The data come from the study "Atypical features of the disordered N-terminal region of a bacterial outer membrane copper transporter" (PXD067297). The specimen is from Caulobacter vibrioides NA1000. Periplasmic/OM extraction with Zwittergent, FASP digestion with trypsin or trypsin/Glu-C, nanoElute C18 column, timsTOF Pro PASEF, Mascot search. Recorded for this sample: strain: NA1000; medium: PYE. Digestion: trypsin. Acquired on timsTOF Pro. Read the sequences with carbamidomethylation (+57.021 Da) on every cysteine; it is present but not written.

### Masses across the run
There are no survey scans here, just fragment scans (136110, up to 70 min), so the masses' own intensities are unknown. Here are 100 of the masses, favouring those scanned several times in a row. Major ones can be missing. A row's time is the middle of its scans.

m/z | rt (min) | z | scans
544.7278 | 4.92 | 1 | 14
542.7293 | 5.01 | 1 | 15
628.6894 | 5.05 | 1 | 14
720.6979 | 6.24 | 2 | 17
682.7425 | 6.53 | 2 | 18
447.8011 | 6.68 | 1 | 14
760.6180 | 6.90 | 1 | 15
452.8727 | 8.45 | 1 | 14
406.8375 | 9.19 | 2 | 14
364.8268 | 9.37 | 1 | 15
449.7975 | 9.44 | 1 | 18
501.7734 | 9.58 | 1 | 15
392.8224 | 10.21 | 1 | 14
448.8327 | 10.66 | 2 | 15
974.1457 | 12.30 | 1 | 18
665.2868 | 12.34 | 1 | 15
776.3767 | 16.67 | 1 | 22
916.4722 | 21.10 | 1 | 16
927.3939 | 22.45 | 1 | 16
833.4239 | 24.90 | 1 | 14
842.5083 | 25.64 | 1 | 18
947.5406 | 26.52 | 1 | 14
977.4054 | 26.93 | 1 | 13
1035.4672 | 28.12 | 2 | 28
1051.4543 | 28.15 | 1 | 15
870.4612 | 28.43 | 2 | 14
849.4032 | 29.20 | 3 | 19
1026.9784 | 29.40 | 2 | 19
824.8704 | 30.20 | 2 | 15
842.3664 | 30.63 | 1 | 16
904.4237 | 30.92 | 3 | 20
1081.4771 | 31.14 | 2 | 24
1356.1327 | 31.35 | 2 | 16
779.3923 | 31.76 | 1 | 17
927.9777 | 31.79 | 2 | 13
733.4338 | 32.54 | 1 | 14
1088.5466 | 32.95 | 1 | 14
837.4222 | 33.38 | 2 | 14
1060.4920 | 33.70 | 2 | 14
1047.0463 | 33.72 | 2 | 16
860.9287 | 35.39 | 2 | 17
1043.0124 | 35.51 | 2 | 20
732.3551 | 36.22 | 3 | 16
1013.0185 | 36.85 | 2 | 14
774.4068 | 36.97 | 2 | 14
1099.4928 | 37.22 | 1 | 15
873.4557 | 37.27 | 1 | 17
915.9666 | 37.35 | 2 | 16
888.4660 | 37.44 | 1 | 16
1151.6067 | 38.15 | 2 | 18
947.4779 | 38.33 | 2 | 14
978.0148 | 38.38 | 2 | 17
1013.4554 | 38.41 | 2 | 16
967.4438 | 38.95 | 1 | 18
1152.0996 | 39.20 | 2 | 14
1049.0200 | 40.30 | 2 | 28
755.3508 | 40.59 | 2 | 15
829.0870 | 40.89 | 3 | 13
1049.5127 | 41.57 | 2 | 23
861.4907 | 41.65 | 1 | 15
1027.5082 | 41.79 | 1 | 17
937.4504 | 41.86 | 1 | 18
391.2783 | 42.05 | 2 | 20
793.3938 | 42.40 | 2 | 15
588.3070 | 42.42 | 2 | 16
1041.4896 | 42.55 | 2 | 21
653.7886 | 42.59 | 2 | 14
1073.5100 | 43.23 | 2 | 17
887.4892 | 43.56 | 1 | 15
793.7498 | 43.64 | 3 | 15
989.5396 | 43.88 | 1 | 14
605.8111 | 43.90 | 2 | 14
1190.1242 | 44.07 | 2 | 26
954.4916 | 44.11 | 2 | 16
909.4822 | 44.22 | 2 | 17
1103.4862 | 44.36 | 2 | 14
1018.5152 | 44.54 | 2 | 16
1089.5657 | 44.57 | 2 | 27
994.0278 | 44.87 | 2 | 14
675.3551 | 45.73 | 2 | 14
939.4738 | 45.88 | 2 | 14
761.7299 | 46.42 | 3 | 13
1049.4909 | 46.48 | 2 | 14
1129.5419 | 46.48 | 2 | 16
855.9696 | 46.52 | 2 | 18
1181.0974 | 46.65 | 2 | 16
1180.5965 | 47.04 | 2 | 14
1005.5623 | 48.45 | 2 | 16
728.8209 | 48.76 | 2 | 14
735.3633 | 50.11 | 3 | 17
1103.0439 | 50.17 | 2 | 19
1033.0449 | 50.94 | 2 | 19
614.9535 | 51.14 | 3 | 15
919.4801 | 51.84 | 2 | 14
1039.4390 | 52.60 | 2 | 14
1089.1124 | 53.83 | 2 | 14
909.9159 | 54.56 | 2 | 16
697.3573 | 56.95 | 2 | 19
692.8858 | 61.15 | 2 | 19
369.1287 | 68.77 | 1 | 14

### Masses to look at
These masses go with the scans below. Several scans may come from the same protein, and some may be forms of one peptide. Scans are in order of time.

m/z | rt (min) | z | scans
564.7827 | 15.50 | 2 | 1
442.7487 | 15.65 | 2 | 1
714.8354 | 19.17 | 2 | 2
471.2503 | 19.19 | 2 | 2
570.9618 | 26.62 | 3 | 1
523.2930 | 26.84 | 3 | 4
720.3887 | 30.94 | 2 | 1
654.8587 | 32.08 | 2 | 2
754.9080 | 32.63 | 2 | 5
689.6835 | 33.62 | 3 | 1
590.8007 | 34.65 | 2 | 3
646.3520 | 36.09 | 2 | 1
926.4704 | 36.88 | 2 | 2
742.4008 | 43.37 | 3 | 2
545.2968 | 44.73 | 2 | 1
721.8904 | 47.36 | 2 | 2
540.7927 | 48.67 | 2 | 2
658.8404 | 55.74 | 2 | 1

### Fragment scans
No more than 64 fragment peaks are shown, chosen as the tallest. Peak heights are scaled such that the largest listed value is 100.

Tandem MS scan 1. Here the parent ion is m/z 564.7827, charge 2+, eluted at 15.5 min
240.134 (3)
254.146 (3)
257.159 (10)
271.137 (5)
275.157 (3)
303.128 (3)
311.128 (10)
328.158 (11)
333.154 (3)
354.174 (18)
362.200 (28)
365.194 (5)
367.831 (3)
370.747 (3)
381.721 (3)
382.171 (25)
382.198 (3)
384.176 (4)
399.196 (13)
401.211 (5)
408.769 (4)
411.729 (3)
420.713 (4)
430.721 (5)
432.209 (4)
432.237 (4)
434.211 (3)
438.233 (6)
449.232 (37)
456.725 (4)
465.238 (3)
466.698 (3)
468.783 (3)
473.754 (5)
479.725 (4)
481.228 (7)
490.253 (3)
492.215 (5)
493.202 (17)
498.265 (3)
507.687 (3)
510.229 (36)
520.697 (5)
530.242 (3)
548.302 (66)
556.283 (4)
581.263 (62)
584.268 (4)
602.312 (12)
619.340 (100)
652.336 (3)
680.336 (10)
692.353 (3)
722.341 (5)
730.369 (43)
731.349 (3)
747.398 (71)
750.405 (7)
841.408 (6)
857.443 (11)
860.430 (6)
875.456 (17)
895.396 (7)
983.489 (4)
Call: (-17.03)-QAAQQAVSSQK, probability 99%
Ion assignments: 619.34 y6, 747.40 y7, 548.30 y5, 581.26 b6, 730.37 y7-NH3, 449.23 y4, 510.23 b5, 362.20 y3, 382.17 b4, 354.17 a4, 493.20 b5-NH3, 875.46 y8, 399.20 internal AAQQ, 602.31 y6-NH3, 857.44 y8-H2O, 680.34 b7, 257.16 y2-H2O, 438.23 y8^2+, 365.19 y7-H2O^2+, 473.75 y9^2+, 271.14 internal AAQ, 492.22 b5-H2O, 432.21 y4-NH3, 465.24 y9-NH3^2+, 303.13 internal SSQ, 652.34 a7

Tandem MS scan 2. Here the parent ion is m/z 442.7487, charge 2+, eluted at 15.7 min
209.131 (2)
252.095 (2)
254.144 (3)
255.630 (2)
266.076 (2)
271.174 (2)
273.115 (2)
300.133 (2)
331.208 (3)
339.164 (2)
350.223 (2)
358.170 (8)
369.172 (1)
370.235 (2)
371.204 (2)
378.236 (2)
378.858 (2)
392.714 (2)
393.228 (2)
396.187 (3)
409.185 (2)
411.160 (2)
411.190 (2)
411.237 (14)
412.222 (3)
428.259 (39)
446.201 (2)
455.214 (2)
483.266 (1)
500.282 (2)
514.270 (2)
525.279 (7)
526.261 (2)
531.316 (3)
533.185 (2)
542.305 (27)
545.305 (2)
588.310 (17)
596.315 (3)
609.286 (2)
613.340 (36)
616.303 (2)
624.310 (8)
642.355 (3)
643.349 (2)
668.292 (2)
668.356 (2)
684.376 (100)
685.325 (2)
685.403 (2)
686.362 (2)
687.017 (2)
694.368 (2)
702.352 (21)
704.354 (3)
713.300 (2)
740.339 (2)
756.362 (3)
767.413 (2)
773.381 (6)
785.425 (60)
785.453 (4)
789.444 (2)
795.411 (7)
Call: VTAANPGVR, probability 99%
Ion assignments: 684.38 y7, 785.43 y8, 428.26 y4, 613.34 y6, 542.31 y5, 411.24 y4-NH3, 358.17 internal TAAN, 525.28 y5-NH3, 331.21 y3, 596.32 y6-NH3, 767.41 y8-H2O

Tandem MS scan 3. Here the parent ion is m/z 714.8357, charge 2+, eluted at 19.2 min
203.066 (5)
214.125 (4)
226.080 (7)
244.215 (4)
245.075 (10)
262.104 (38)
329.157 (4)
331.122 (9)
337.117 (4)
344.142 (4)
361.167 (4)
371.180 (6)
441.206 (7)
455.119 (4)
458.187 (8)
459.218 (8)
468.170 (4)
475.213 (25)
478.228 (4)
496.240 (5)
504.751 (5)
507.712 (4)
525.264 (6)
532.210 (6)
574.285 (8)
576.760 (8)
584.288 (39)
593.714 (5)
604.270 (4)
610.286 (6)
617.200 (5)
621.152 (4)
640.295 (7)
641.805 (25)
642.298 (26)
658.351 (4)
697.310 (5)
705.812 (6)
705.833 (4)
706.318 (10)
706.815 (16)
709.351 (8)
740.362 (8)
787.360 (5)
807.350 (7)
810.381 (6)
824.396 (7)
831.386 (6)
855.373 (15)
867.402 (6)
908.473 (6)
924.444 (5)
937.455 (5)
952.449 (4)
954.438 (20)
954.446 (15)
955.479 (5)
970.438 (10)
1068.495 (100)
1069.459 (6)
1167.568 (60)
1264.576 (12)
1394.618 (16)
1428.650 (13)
Call: SGDAKPSPDVNVNE, probability 99%
Ion assignments: 1068.50 b11, 1167.57 b12, 584.29 b12^2+, 262.10 y2, 475.21 y4, 706.82 precursor-NH3^2+ 13C, 954.45 b10, 855.37 b9, 1428.65 precursor, 1264.58 b13-NH3, 706.32 precursor-NH3^2+, 245.08 y2-NH3, 970.44 y9, 331.12 b4, 740.36 b8, 574.29 y5, 459.22 b5, 458.19 y4-NH3, 441.21 b5-H2O, 525.26 internal PDVNV, 496.24 internal PSPDV, 344.14 y3-NH3, 361.17 y3, 952.45 y9-H2O, 705.83 precursor-H2O^2+

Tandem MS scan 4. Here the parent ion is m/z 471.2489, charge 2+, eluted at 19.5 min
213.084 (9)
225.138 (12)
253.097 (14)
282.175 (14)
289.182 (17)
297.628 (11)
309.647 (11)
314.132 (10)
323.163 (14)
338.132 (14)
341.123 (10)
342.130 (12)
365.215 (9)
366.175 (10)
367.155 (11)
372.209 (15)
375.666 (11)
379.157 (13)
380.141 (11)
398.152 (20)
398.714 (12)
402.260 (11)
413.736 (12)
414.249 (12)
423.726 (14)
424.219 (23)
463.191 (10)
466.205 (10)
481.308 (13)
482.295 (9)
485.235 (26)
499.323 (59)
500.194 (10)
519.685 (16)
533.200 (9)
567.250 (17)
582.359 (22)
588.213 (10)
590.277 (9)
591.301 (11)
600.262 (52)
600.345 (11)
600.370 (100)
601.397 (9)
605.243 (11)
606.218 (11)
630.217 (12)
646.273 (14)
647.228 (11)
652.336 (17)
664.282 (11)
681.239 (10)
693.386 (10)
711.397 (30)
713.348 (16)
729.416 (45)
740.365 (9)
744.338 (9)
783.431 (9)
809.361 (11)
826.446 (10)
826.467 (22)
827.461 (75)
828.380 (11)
Call: DPETPIAAK, probability 99%
Ion assignments: 600.37 y6, 499.32 y5, 729.42 y7, 711.40 y7-H2O, 826.47 y8, 582.36 y6-H2O, 289.18 y3, 342.13 b3, 413.74 y8^2+, 314.13 a3, 213.08 b2, 482.30 y5-NH3, 365.22 y7^2+

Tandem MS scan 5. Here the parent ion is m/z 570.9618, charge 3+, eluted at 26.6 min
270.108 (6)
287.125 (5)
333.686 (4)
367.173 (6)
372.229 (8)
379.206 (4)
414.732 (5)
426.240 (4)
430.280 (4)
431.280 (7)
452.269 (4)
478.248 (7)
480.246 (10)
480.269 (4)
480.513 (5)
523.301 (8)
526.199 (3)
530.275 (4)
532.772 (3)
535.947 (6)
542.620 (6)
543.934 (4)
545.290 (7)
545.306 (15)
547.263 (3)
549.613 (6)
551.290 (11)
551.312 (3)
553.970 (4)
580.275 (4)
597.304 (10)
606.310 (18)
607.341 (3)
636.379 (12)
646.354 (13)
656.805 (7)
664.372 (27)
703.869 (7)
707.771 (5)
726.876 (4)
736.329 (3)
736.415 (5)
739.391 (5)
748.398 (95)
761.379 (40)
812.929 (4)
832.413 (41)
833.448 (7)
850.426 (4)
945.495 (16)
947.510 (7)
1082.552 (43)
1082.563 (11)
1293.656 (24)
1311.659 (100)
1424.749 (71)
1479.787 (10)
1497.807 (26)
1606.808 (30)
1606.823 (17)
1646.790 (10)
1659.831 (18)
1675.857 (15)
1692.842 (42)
Call: SQAITQHLADTDALAR, probability 99%
Ion assignments: 1311.66 y12, 748.40 y14^2+, 1424.75 y13, 832.41 y8, 761.38 y7, 1293.66 y12-H2O, 1606.82 y15-NH3, 945.50 y9, 545.31 y5, 646.35 y6, 1082.56 y10, 597.30 y11-NH3^2+, 703.87 y13-H2O^2+, 270.11 b3-NH3, 367.17 internal TQH, 739.39 y14-H2O^2+, 430.28 y4, 532.77 y10-H2O^2+

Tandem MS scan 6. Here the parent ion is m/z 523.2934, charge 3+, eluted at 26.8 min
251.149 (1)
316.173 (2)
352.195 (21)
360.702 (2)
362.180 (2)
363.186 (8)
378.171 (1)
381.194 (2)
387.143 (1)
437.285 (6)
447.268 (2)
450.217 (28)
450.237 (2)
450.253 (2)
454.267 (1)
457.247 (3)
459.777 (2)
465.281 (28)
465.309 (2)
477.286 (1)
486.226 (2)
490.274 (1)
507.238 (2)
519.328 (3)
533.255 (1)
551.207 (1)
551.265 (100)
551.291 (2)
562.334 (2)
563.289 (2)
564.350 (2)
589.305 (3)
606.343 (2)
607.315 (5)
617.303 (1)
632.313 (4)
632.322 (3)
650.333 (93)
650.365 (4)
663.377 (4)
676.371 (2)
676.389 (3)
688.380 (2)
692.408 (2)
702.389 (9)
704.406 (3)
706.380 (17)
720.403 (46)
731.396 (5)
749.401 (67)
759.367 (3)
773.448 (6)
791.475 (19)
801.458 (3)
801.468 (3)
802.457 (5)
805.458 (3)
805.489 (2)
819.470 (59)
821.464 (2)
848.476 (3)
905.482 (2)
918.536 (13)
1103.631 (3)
Call: ITHLPTGVVVTSSEK, probability 99%
Ion assignments: 551.27 y5, 650.33 y6, 749.40 y7, 819.47 b8, 720.40 b7, 465.28 b4, 450.22 y4, 352.20 b3, 791.48 a8, 918.54 b9, 702.39 b7-H2O, 363.19 y3, 437.29 a4, 731.40 y7-H2O, 663.38 b6, 801.46 b8-H2O, 632.32 y6-H2O, 848.48 y8, 692.41 a7, 562.33 b5, 459.78 b9^2+, 447.27 b4-H2O, 905.48 y9, 360.70 b7^2+, 533.26 y5-H2O, 454.27 internal PTGVV, 251.15 internal HL

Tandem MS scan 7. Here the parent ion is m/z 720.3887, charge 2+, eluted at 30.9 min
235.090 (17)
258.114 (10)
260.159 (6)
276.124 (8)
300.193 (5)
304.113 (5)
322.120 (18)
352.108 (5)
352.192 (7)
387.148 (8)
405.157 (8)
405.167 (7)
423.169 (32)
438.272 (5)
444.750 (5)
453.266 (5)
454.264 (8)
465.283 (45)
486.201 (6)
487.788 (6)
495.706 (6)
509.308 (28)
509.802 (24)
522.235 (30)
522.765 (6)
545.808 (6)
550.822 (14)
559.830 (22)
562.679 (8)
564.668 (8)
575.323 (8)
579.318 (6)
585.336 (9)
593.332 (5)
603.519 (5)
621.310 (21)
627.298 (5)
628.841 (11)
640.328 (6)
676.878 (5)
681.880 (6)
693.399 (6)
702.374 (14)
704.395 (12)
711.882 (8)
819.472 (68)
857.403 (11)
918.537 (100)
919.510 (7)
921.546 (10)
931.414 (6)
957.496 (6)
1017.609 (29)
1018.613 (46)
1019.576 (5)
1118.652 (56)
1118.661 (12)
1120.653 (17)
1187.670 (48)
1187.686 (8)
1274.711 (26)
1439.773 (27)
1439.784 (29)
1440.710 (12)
Relative to scan 6, this peptide measures about 128.10 Da lighter. Shared peaks include scan 6's b3, b4, b8 and b9. Moved by the same mass: scan 6's y3 to 235.09 (y2 here), y4 to 322.12 (y3 here), y5 to 423.17 (y4 here), y6 to 522.24 (y5 here), y7 to 621.31 (y6 here).
Call: ITHLPTGVVVTSSE, probability 99%
Ion assignments: 918.54 b9, 819.47 b8, 1187.67 b12-H2O, 465.28 b4, 423.17 y4, 522.24 y5, 1017.61 b10, 509.31 b10^2+, 1439.77 precursor, 1274.71 b13-H2O, 559.83 b11^2+, 621.31 y6, 322.12 y3, 235.09 y2, 550.82 b11-H2O^2+, 702.37 y7-H2O, 1118.66 b11, 711.88 precursor-NH3^2+, 454.26 internal PTGVV, 405.16 y4-H2O, 352.19 b3, 957.50 y10-H2O, 304.11 y3-H2O, 300.19 internal VVT

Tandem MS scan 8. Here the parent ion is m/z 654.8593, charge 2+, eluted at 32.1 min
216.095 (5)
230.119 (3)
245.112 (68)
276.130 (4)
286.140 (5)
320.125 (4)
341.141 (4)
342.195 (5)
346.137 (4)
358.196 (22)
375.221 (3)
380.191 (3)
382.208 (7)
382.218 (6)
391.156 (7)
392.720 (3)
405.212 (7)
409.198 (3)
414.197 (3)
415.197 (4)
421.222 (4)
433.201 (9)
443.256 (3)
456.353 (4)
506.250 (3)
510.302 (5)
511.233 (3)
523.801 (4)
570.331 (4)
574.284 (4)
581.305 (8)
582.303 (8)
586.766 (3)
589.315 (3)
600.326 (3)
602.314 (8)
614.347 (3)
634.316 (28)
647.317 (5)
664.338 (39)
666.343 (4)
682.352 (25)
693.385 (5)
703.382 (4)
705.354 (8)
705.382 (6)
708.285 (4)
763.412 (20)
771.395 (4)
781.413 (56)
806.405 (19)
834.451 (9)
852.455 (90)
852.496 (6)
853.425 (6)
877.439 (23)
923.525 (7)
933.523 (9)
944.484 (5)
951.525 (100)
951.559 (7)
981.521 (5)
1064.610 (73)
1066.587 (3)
Call: IHTSAATVAVLPE, probability 99%
Ion assignments: 951.53 b10, 852.46 b9, 1064.61 b11, 245.11 y2, 781.41 b8, 664.34 b7-H2O, 682.35 b7, 358.20 y3, 763.41 b8-H2O, 933.52 b10-H2O, 834.45 b9-H2O, 581.31 b6, 382.21 b8-H2O^2+, 923.53 a10, 523.80 b11-H2O^2+, 421.22 b4-H2O, 589.32 y12-H2O^2+

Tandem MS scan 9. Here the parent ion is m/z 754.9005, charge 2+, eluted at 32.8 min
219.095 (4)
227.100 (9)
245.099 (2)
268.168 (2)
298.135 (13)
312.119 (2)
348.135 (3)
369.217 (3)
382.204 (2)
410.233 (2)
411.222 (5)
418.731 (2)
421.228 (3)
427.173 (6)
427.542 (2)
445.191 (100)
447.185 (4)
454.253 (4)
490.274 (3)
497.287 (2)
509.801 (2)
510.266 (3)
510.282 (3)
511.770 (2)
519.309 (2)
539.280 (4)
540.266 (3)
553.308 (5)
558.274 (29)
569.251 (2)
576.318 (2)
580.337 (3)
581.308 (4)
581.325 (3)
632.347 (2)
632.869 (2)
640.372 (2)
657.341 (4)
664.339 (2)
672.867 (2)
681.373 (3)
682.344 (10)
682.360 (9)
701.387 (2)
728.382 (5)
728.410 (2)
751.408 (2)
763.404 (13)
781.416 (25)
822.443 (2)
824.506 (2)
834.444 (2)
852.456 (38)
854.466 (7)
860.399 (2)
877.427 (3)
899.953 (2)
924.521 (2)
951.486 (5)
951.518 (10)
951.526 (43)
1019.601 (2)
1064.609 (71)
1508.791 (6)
Compared with scan 8, the neutral mass is about 200.08 Da heavier. The peaks in common include scan 8's b6, b7, b8, b9, b10 and b11. Moved by the same mass: that scan's y2 to 445.19 (y4 here), y3 to 558.27 (y5 here).
Call: IHTSAATVAVLPEAE, probability 99%
Ion assignments: 445.19 y4, 1064.61 b11, 951.53 b10, 852.46 b9, 558.27 y5, 781.42 b8, 763.40 b8-H2O, 682.34 b7, 227.10 internal PE, 1508.79 precursor, 553.31 a6, 728.38 y7, 411.22 internal LPEA, 219.10 y2, 581.31 b6, 657.34 y6, 581.33 b12^2+, 681.37 b14^2+, 348.14 y3, 540.27 y5-H2O, 510.27 b5, 664.34 b7-H2O, 834.44 b9-H2O, 382.20 b8-H2O^2+

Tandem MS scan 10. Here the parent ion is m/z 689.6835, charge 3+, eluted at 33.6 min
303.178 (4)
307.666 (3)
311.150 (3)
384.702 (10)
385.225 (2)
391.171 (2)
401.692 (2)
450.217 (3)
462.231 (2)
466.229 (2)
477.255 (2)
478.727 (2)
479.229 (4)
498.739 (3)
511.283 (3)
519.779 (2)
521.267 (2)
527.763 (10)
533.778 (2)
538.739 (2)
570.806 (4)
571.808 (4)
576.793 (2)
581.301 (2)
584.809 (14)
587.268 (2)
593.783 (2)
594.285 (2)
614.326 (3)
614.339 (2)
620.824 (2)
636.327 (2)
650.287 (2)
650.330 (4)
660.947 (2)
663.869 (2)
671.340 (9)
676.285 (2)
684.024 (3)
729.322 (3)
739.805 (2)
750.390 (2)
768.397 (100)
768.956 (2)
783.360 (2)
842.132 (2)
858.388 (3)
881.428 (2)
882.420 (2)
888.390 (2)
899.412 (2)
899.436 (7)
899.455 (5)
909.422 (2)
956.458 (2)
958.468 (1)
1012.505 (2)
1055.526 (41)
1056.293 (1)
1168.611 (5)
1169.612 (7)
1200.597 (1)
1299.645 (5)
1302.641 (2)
Call: VGFTNAHTAGVIMPGPVDQR, probability 90%
Ion assignments: 768.40 y7, 1055.53 b11, 584.81 b12^2+, 384.70 y7^2+, 671.34 y6, 899.44 b9, 1169.61 b12 13C, 1168.61 b12, 1299.65 b13, 650.33 b13^2+, 303.18 y2, 307.67 y5^2+, 614.33 y5, 450.22 b9^2+, 956.46 b10, 750.39 y7-H2O, 478.73 b10^2+, 594.29 internal PGPVDQ, 882.42 b9-NH3, 466.23 internal PGPVD, 881.43 b9-H2O

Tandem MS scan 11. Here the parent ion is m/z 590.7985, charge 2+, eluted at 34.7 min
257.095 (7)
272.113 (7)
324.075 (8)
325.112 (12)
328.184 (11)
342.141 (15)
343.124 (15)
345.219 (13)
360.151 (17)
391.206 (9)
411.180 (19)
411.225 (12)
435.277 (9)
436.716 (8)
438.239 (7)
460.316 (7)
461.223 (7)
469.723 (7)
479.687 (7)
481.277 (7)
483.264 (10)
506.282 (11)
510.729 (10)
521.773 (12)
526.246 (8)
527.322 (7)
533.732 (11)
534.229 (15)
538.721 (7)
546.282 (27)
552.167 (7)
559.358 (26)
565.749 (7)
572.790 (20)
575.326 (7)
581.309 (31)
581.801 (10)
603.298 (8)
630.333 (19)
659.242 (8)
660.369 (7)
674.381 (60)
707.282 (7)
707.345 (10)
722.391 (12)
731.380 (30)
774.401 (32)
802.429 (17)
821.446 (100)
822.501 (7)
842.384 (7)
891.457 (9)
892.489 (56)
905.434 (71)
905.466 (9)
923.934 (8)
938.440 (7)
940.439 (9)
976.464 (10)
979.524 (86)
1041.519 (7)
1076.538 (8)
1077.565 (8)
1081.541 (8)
Call: NSSAFDTLGLR, probability 99%
Ion assignments: 821.45 y7, 979.52 y9, 674.38 y6, 892.49 y8, 559.36 y5, 360.15 b4, 342.14 b4-H2O, 343.12 b4-NH3, 345.22 y3, 411.23 y7^2+, 581.80 precursor-H2O^2+, 438.24 y8-NH3^2+

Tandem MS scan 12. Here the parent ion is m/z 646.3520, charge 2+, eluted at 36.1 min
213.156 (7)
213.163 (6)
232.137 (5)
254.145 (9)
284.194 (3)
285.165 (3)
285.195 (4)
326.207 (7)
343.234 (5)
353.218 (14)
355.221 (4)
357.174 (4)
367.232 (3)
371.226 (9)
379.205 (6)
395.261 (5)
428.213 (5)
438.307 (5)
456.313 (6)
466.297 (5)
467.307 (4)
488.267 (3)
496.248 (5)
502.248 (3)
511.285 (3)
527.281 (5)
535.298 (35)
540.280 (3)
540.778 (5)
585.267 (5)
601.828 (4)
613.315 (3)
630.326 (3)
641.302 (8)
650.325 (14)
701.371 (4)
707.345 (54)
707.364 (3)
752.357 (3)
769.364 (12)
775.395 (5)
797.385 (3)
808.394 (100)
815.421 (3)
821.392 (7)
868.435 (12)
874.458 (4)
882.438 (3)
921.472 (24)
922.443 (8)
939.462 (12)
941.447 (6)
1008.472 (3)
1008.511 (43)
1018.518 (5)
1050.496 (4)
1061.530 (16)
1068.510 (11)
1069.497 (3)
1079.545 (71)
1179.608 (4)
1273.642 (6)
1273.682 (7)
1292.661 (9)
Call: IVASITGDGVFGR, probability 99%
Ion assignments: 808.39 y8, 1079.55 y11, 707.35 y7, 1008.51 y10, 535.30 y5, 921.47 y9, 1061.53 y11-H2O, 650.33 y6, 353.22 b4-H2O, 371.23 b4, 213.16 b2, 379.21 y3, 466.30 b5-H2O, 496.25 y10-NH3^2+, 343.23 a4, 232.14 y2, 284.19 b3, 540.28 y11^2+

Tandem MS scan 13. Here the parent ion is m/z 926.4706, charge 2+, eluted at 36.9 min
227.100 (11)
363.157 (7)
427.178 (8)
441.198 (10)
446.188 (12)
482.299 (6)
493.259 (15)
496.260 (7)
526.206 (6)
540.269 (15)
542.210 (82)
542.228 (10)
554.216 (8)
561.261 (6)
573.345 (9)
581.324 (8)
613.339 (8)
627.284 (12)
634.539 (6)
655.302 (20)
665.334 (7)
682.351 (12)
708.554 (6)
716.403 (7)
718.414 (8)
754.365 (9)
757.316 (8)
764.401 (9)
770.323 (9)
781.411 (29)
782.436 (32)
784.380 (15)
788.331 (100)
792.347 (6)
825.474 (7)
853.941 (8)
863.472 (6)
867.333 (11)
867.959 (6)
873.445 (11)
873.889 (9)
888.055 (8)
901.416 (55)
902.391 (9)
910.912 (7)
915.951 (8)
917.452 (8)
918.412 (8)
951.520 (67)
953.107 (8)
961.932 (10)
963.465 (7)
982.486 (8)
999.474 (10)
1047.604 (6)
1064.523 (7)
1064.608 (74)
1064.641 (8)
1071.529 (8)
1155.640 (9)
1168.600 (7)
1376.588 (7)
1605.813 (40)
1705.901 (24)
Relative to scan 9, the neutral mass is about 343.14 Da heavier. Recurring here: scan 9's b7, b8, b10, b11 and b12^2+. Moved by the same mass: that scan's y4 to 788.33 (y7 here), y5 to 901.42 (y8 here), y7 to 1071.53 (y10 here).
Call: IHTSAATVAVLPEAEDVE, probability 85%
Ion assignments: 788.33 y7, 542.21 internal PEAED, 1064.61 b11, 951.52 b10, 901.42 y8, 1605.81 b16, 781.41 b8, 682.35 b7, 770.32 y7-H2O, 427.18 internal PEAE, 1071.53 y10, 581.32 b12^2+, 982.49 y9-H2O, 917.45 precursor-H2O^2+

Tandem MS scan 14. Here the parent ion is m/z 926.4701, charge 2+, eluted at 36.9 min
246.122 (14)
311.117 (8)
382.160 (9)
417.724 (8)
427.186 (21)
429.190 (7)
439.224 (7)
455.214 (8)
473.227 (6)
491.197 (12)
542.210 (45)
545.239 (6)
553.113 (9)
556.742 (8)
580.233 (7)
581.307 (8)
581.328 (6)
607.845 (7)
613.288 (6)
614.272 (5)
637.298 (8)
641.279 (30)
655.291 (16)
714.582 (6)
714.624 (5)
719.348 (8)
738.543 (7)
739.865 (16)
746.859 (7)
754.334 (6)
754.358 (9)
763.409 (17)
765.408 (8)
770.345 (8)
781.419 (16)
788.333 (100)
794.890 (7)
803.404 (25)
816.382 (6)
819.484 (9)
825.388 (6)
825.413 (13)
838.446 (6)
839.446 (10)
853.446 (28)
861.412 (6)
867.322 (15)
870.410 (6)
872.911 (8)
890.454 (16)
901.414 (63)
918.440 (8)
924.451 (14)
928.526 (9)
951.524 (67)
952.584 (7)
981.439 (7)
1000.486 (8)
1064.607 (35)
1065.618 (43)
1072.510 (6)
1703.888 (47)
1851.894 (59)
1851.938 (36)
Same precursor as scan 13 and at about the same time. Recurring here: scan 13's b8, b10, b11, b12^2+, y7 and y8.
Call: IHTSAATVAVLPEAEDVE, probability 99%
Ion assignments: 788.33 y7, 951.52 b10, 901.41 y8, 542.21 internal PEAED, 1065.62 b11 13C, 1851.94 precursor, 1064.61 b11, 641.28 internal PEAEDV, 803.40 b16^2+, 763.41 b8-H2O, 781.42 b8, 491.20 y4, 417.72 b9-H2O^2+, 581.31 b6, 1000.49 y9, 439.22 b4, 581.33 b12^2+

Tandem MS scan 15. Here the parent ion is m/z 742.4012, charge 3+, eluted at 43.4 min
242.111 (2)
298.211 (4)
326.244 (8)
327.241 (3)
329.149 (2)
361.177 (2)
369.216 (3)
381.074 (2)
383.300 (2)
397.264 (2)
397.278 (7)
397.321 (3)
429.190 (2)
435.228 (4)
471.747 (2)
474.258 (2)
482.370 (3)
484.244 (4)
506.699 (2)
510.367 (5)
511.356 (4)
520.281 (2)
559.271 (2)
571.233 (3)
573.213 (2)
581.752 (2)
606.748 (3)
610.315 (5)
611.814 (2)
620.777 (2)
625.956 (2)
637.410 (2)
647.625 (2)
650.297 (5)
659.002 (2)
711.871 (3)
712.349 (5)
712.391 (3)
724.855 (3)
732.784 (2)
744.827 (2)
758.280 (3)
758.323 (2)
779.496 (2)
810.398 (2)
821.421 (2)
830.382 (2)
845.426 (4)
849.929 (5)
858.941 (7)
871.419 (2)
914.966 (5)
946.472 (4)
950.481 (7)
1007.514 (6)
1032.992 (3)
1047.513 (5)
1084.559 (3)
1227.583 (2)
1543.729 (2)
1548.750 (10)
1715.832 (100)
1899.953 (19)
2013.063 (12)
Call: VILALPATVDGQTTAHYIADR, probability 90%
Ion assignments: 1715.83 y16, 1899.95 y18, 2013.06 y19, 326.24 b3, 950.48 y18^2+, 397.28 b4, 510.37 b5, 1047.51 y9, 914.97 y17^2+, 845.43 y7, 298.21 internal ILA, 946.47 y8, 482.37 a5, 779.50 b8, 361.18 y3

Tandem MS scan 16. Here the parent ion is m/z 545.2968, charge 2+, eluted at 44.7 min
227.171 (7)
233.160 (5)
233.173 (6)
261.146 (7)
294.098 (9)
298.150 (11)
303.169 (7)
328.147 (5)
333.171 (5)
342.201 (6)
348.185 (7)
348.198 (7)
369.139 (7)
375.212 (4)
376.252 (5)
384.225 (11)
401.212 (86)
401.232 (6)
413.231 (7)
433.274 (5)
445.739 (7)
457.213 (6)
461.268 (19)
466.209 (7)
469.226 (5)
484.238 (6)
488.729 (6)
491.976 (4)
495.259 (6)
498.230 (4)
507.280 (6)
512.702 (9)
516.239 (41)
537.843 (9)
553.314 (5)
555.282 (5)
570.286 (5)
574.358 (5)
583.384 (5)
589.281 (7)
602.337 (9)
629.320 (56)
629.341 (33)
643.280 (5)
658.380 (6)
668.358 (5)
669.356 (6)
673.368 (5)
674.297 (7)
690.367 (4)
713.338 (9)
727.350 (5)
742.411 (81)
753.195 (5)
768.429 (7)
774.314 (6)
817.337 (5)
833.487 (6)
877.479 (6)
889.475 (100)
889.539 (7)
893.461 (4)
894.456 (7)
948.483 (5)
Call: SLFLIDPER, probability 99%
Ion assignments: 889.48 y7, 401.21 y3, 742.41 y6, 629.32 y5, 516.24 y4, 461.27 b4, 768.43 b7-H2O, 348.20 b3, 342.20 internal LID, 574.36 b5, 498.23 y4-H2O

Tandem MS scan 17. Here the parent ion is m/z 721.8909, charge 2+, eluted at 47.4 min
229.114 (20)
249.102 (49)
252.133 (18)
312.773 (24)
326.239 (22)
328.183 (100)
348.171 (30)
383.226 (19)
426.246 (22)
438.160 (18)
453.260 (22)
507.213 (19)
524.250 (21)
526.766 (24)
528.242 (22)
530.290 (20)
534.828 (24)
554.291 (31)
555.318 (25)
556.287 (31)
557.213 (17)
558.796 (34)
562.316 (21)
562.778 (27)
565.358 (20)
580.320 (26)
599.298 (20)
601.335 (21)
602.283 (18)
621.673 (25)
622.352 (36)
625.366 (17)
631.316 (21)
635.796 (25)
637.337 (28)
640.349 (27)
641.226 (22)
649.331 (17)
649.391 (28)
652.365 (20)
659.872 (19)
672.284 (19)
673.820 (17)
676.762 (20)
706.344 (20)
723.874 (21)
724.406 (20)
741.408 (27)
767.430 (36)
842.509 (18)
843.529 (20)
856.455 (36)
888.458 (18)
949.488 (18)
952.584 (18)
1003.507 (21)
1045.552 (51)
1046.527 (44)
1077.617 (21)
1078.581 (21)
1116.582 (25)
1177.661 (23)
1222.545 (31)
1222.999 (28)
Call: DIVINPAGTITVTE, probability 50%
Ion assignments: 328.18 b3, 249.10 y2, 348.17 y3, 555.32 b5, 1177.66 b12-NH3, 1078.58 b11-NH3, 562.32 y5, 229.11 b2, 652.37 b6, 888.46 y9

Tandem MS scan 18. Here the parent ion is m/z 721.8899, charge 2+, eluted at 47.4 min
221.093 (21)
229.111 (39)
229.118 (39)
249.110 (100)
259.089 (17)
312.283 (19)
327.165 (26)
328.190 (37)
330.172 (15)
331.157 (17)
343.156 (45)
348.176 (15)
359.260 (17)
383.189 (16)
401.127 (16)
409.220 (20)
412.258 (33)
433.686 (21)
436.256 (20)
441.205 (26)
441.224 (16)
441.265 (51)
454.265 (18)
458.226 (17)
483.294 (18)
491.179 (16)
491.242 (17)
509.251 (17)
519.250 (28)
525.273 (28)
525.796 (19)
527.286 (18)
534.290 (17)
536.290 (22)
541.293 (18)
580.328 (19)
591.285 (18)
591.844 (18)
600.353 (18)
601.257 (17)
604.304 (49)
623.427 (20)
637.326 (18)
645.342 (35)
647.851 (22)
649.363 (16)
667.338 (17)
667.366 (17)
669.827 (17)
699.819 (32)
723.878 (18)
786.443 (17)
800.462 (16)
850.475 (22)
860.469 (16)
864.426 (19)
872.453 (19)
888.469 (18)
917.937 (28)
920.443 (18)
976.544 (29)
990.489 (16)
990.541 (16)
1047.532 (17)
Call: DIVINPAGTITVTE, probability 70%
Ion assignments: 249.11 y2, 441.27 b4, 229.12 b2, 328.19 b3, 645.34 y6-H2O, 976.54 b10-H2O, 327.17 internal PAGT, 888.47 y9, 330.17 y3-H2O, 348.18 y3

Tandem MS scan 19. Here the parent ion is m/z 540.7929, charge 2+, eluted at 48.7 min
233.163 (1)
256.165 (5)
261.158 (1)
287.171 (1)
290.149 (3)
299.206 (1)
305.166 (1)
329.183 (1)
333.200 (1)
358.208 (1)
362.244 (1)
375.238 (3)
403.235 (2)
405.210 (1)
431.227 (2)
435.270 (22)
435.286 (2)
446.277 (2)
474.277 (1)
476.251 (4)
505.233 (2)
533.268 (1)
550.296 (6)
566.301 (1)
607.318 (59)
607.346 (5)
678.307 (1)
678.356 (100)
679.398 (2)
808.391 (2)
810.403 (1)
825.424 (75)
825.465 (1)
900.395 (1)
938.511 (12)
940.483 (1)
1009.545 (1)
Call: AALFAGDLFR, probability 99%
Ion assignments: 678.36 y6, 825.42 y7, 607.32 y5, 435.27 y3, 938.51 y8, 550.30 y4, 256.17 b3, 375.24 a4, 446.28 a5, 808.39 y7-NH3, 403.24 b4, 533.27 y4-NH3, 474.28 b5, 261.16 internal LF, 233.16 internal LF-CO, 1009.55 y9, 305.17 y2-NH3

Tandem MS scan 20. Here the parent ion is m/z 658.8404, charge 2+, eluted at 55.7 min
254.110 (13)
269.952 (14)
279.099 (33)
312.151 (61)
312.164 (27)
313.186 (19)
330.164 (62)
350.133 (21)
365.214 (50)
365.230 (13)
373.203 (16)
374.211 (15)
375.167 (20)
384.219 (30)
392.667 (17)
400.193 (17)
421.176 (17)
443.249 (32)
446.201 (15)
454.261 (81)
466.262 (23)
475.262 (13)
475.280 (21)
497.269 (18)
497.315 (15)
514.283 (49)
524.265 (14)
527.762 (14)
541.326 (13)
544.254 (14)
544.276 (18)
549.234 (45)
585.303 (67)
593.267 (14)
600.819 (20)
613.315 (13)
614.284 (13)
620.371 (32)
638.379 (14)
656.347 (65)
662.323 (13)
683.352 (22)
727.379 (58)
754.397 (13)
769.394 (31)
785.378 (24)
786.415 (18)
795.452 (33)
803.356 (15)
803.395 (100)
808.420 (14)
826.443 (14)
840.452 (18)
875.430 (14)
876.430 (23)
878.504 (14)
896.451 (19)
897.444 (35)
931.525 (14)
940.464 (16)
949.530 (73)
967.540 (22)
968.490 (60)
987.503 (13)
Call: DTLLAPLATAMAE, probability 99%
Ion assignments: 803.40 y8, 454.26 internal PLATA, 949.53 b10-H2O, 585.30 internal PLATAM, 330.16 b3, 312.15 b3-H2O, 514.28 b5, 795.45 b8, 443.25 b4, 785.38 y8-H2O, 967.54 b10, 350.13 y3, 375.17 internal ATAM, 421.18 y4, 593.27 y6, 878.50 b9-H2O, 987.50 y10

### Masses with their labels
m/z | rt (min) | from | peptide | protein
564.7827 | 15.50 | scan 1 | (-17.03)-QAAQQAVSSQK | Outer membrane protein (A0A0H3C8M2)
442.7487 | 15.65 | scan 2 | VTAANPGVR | Conserved hypothetical membrane protein (A0A0H3CCC7)
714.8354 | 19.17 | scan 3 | SGDAKPSPDVNVNE | DUF1232 domain-containing protein (A0A0H3C3T9)
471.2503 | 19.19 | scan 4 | DPETPIAAK | DUF1232 domain-containing protein (A0A0H3C3T9)
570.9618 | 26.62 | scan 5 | SQAITQHLADTDALAR | Outer membrane protein (A0A0H3C8M2)
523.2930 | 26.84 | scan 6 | ITHLPTGVVVTSSEK | prfA
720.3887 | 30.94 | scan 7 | ITHLPTGVVVTSSE | prfA
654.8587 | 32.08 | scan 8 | IHTSAATVAVLPE | prfA
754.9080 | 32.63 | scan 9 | IHTSAATVAVLPEAE | prfA
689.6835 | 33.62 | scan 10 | VGFTNAHTAGVIMPGPVDQR | Acetyltransferase (A0A0H3C4I8)
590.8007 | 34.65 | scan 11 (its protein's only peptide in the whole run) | NSSAFDTLGLR | TetR-family transcriptional regulator (A0A0H3C918) (rests on one peptide)
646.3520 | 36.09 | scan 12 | IVASITGDGVFGR | prfA
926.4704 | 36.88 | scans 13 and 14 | IHTSAATVAVLPEAEDVE | prfA
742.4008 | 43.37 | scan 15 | VILALPATVDGQTTAHYIADR | recR
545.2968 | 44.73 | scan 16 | SLFLIDPER | aat
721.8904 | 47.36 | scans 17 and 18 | DIVINPAGTITVTE (uncertain) | Outer membrane protein (A0A0H3C8M2), if the peptide is right
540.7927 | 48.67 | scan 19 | AALFAGDLFR | prfA
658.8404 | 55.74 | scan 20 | DTLLAPLATAMAE | recR

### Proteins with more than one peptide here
- Scans 1 and 5: 2 peptides of Outer membrane protein (CCNA_01956, A0A0H3C8M2). These scans cover residues 59-69 and 191-206 of its 246 residues. Scans 17 and 18 may belong here too.
- Scans 3 and 4: 2 peptides of DUF1232 domain-containing protein (CCNA_00122, A0A0H3C3T9). These scans cover residues 2-15 and 65-73 of its 136 residues.
- Scans 6, 7, 8, 9, 12, 13, 14 and 19: 7 peptides of Peptide chain release factor 1 (prfA, Q9A9V5). These scans cover residues 120-129, 158-170, 192-209 and 241-255 of its 356 residues.
- Scans 15 and 20: 2 peptides of Recombination protein RecR (recR, B8GYE0). These scans cover residues 39-51 and 141-161 of its 200 residues.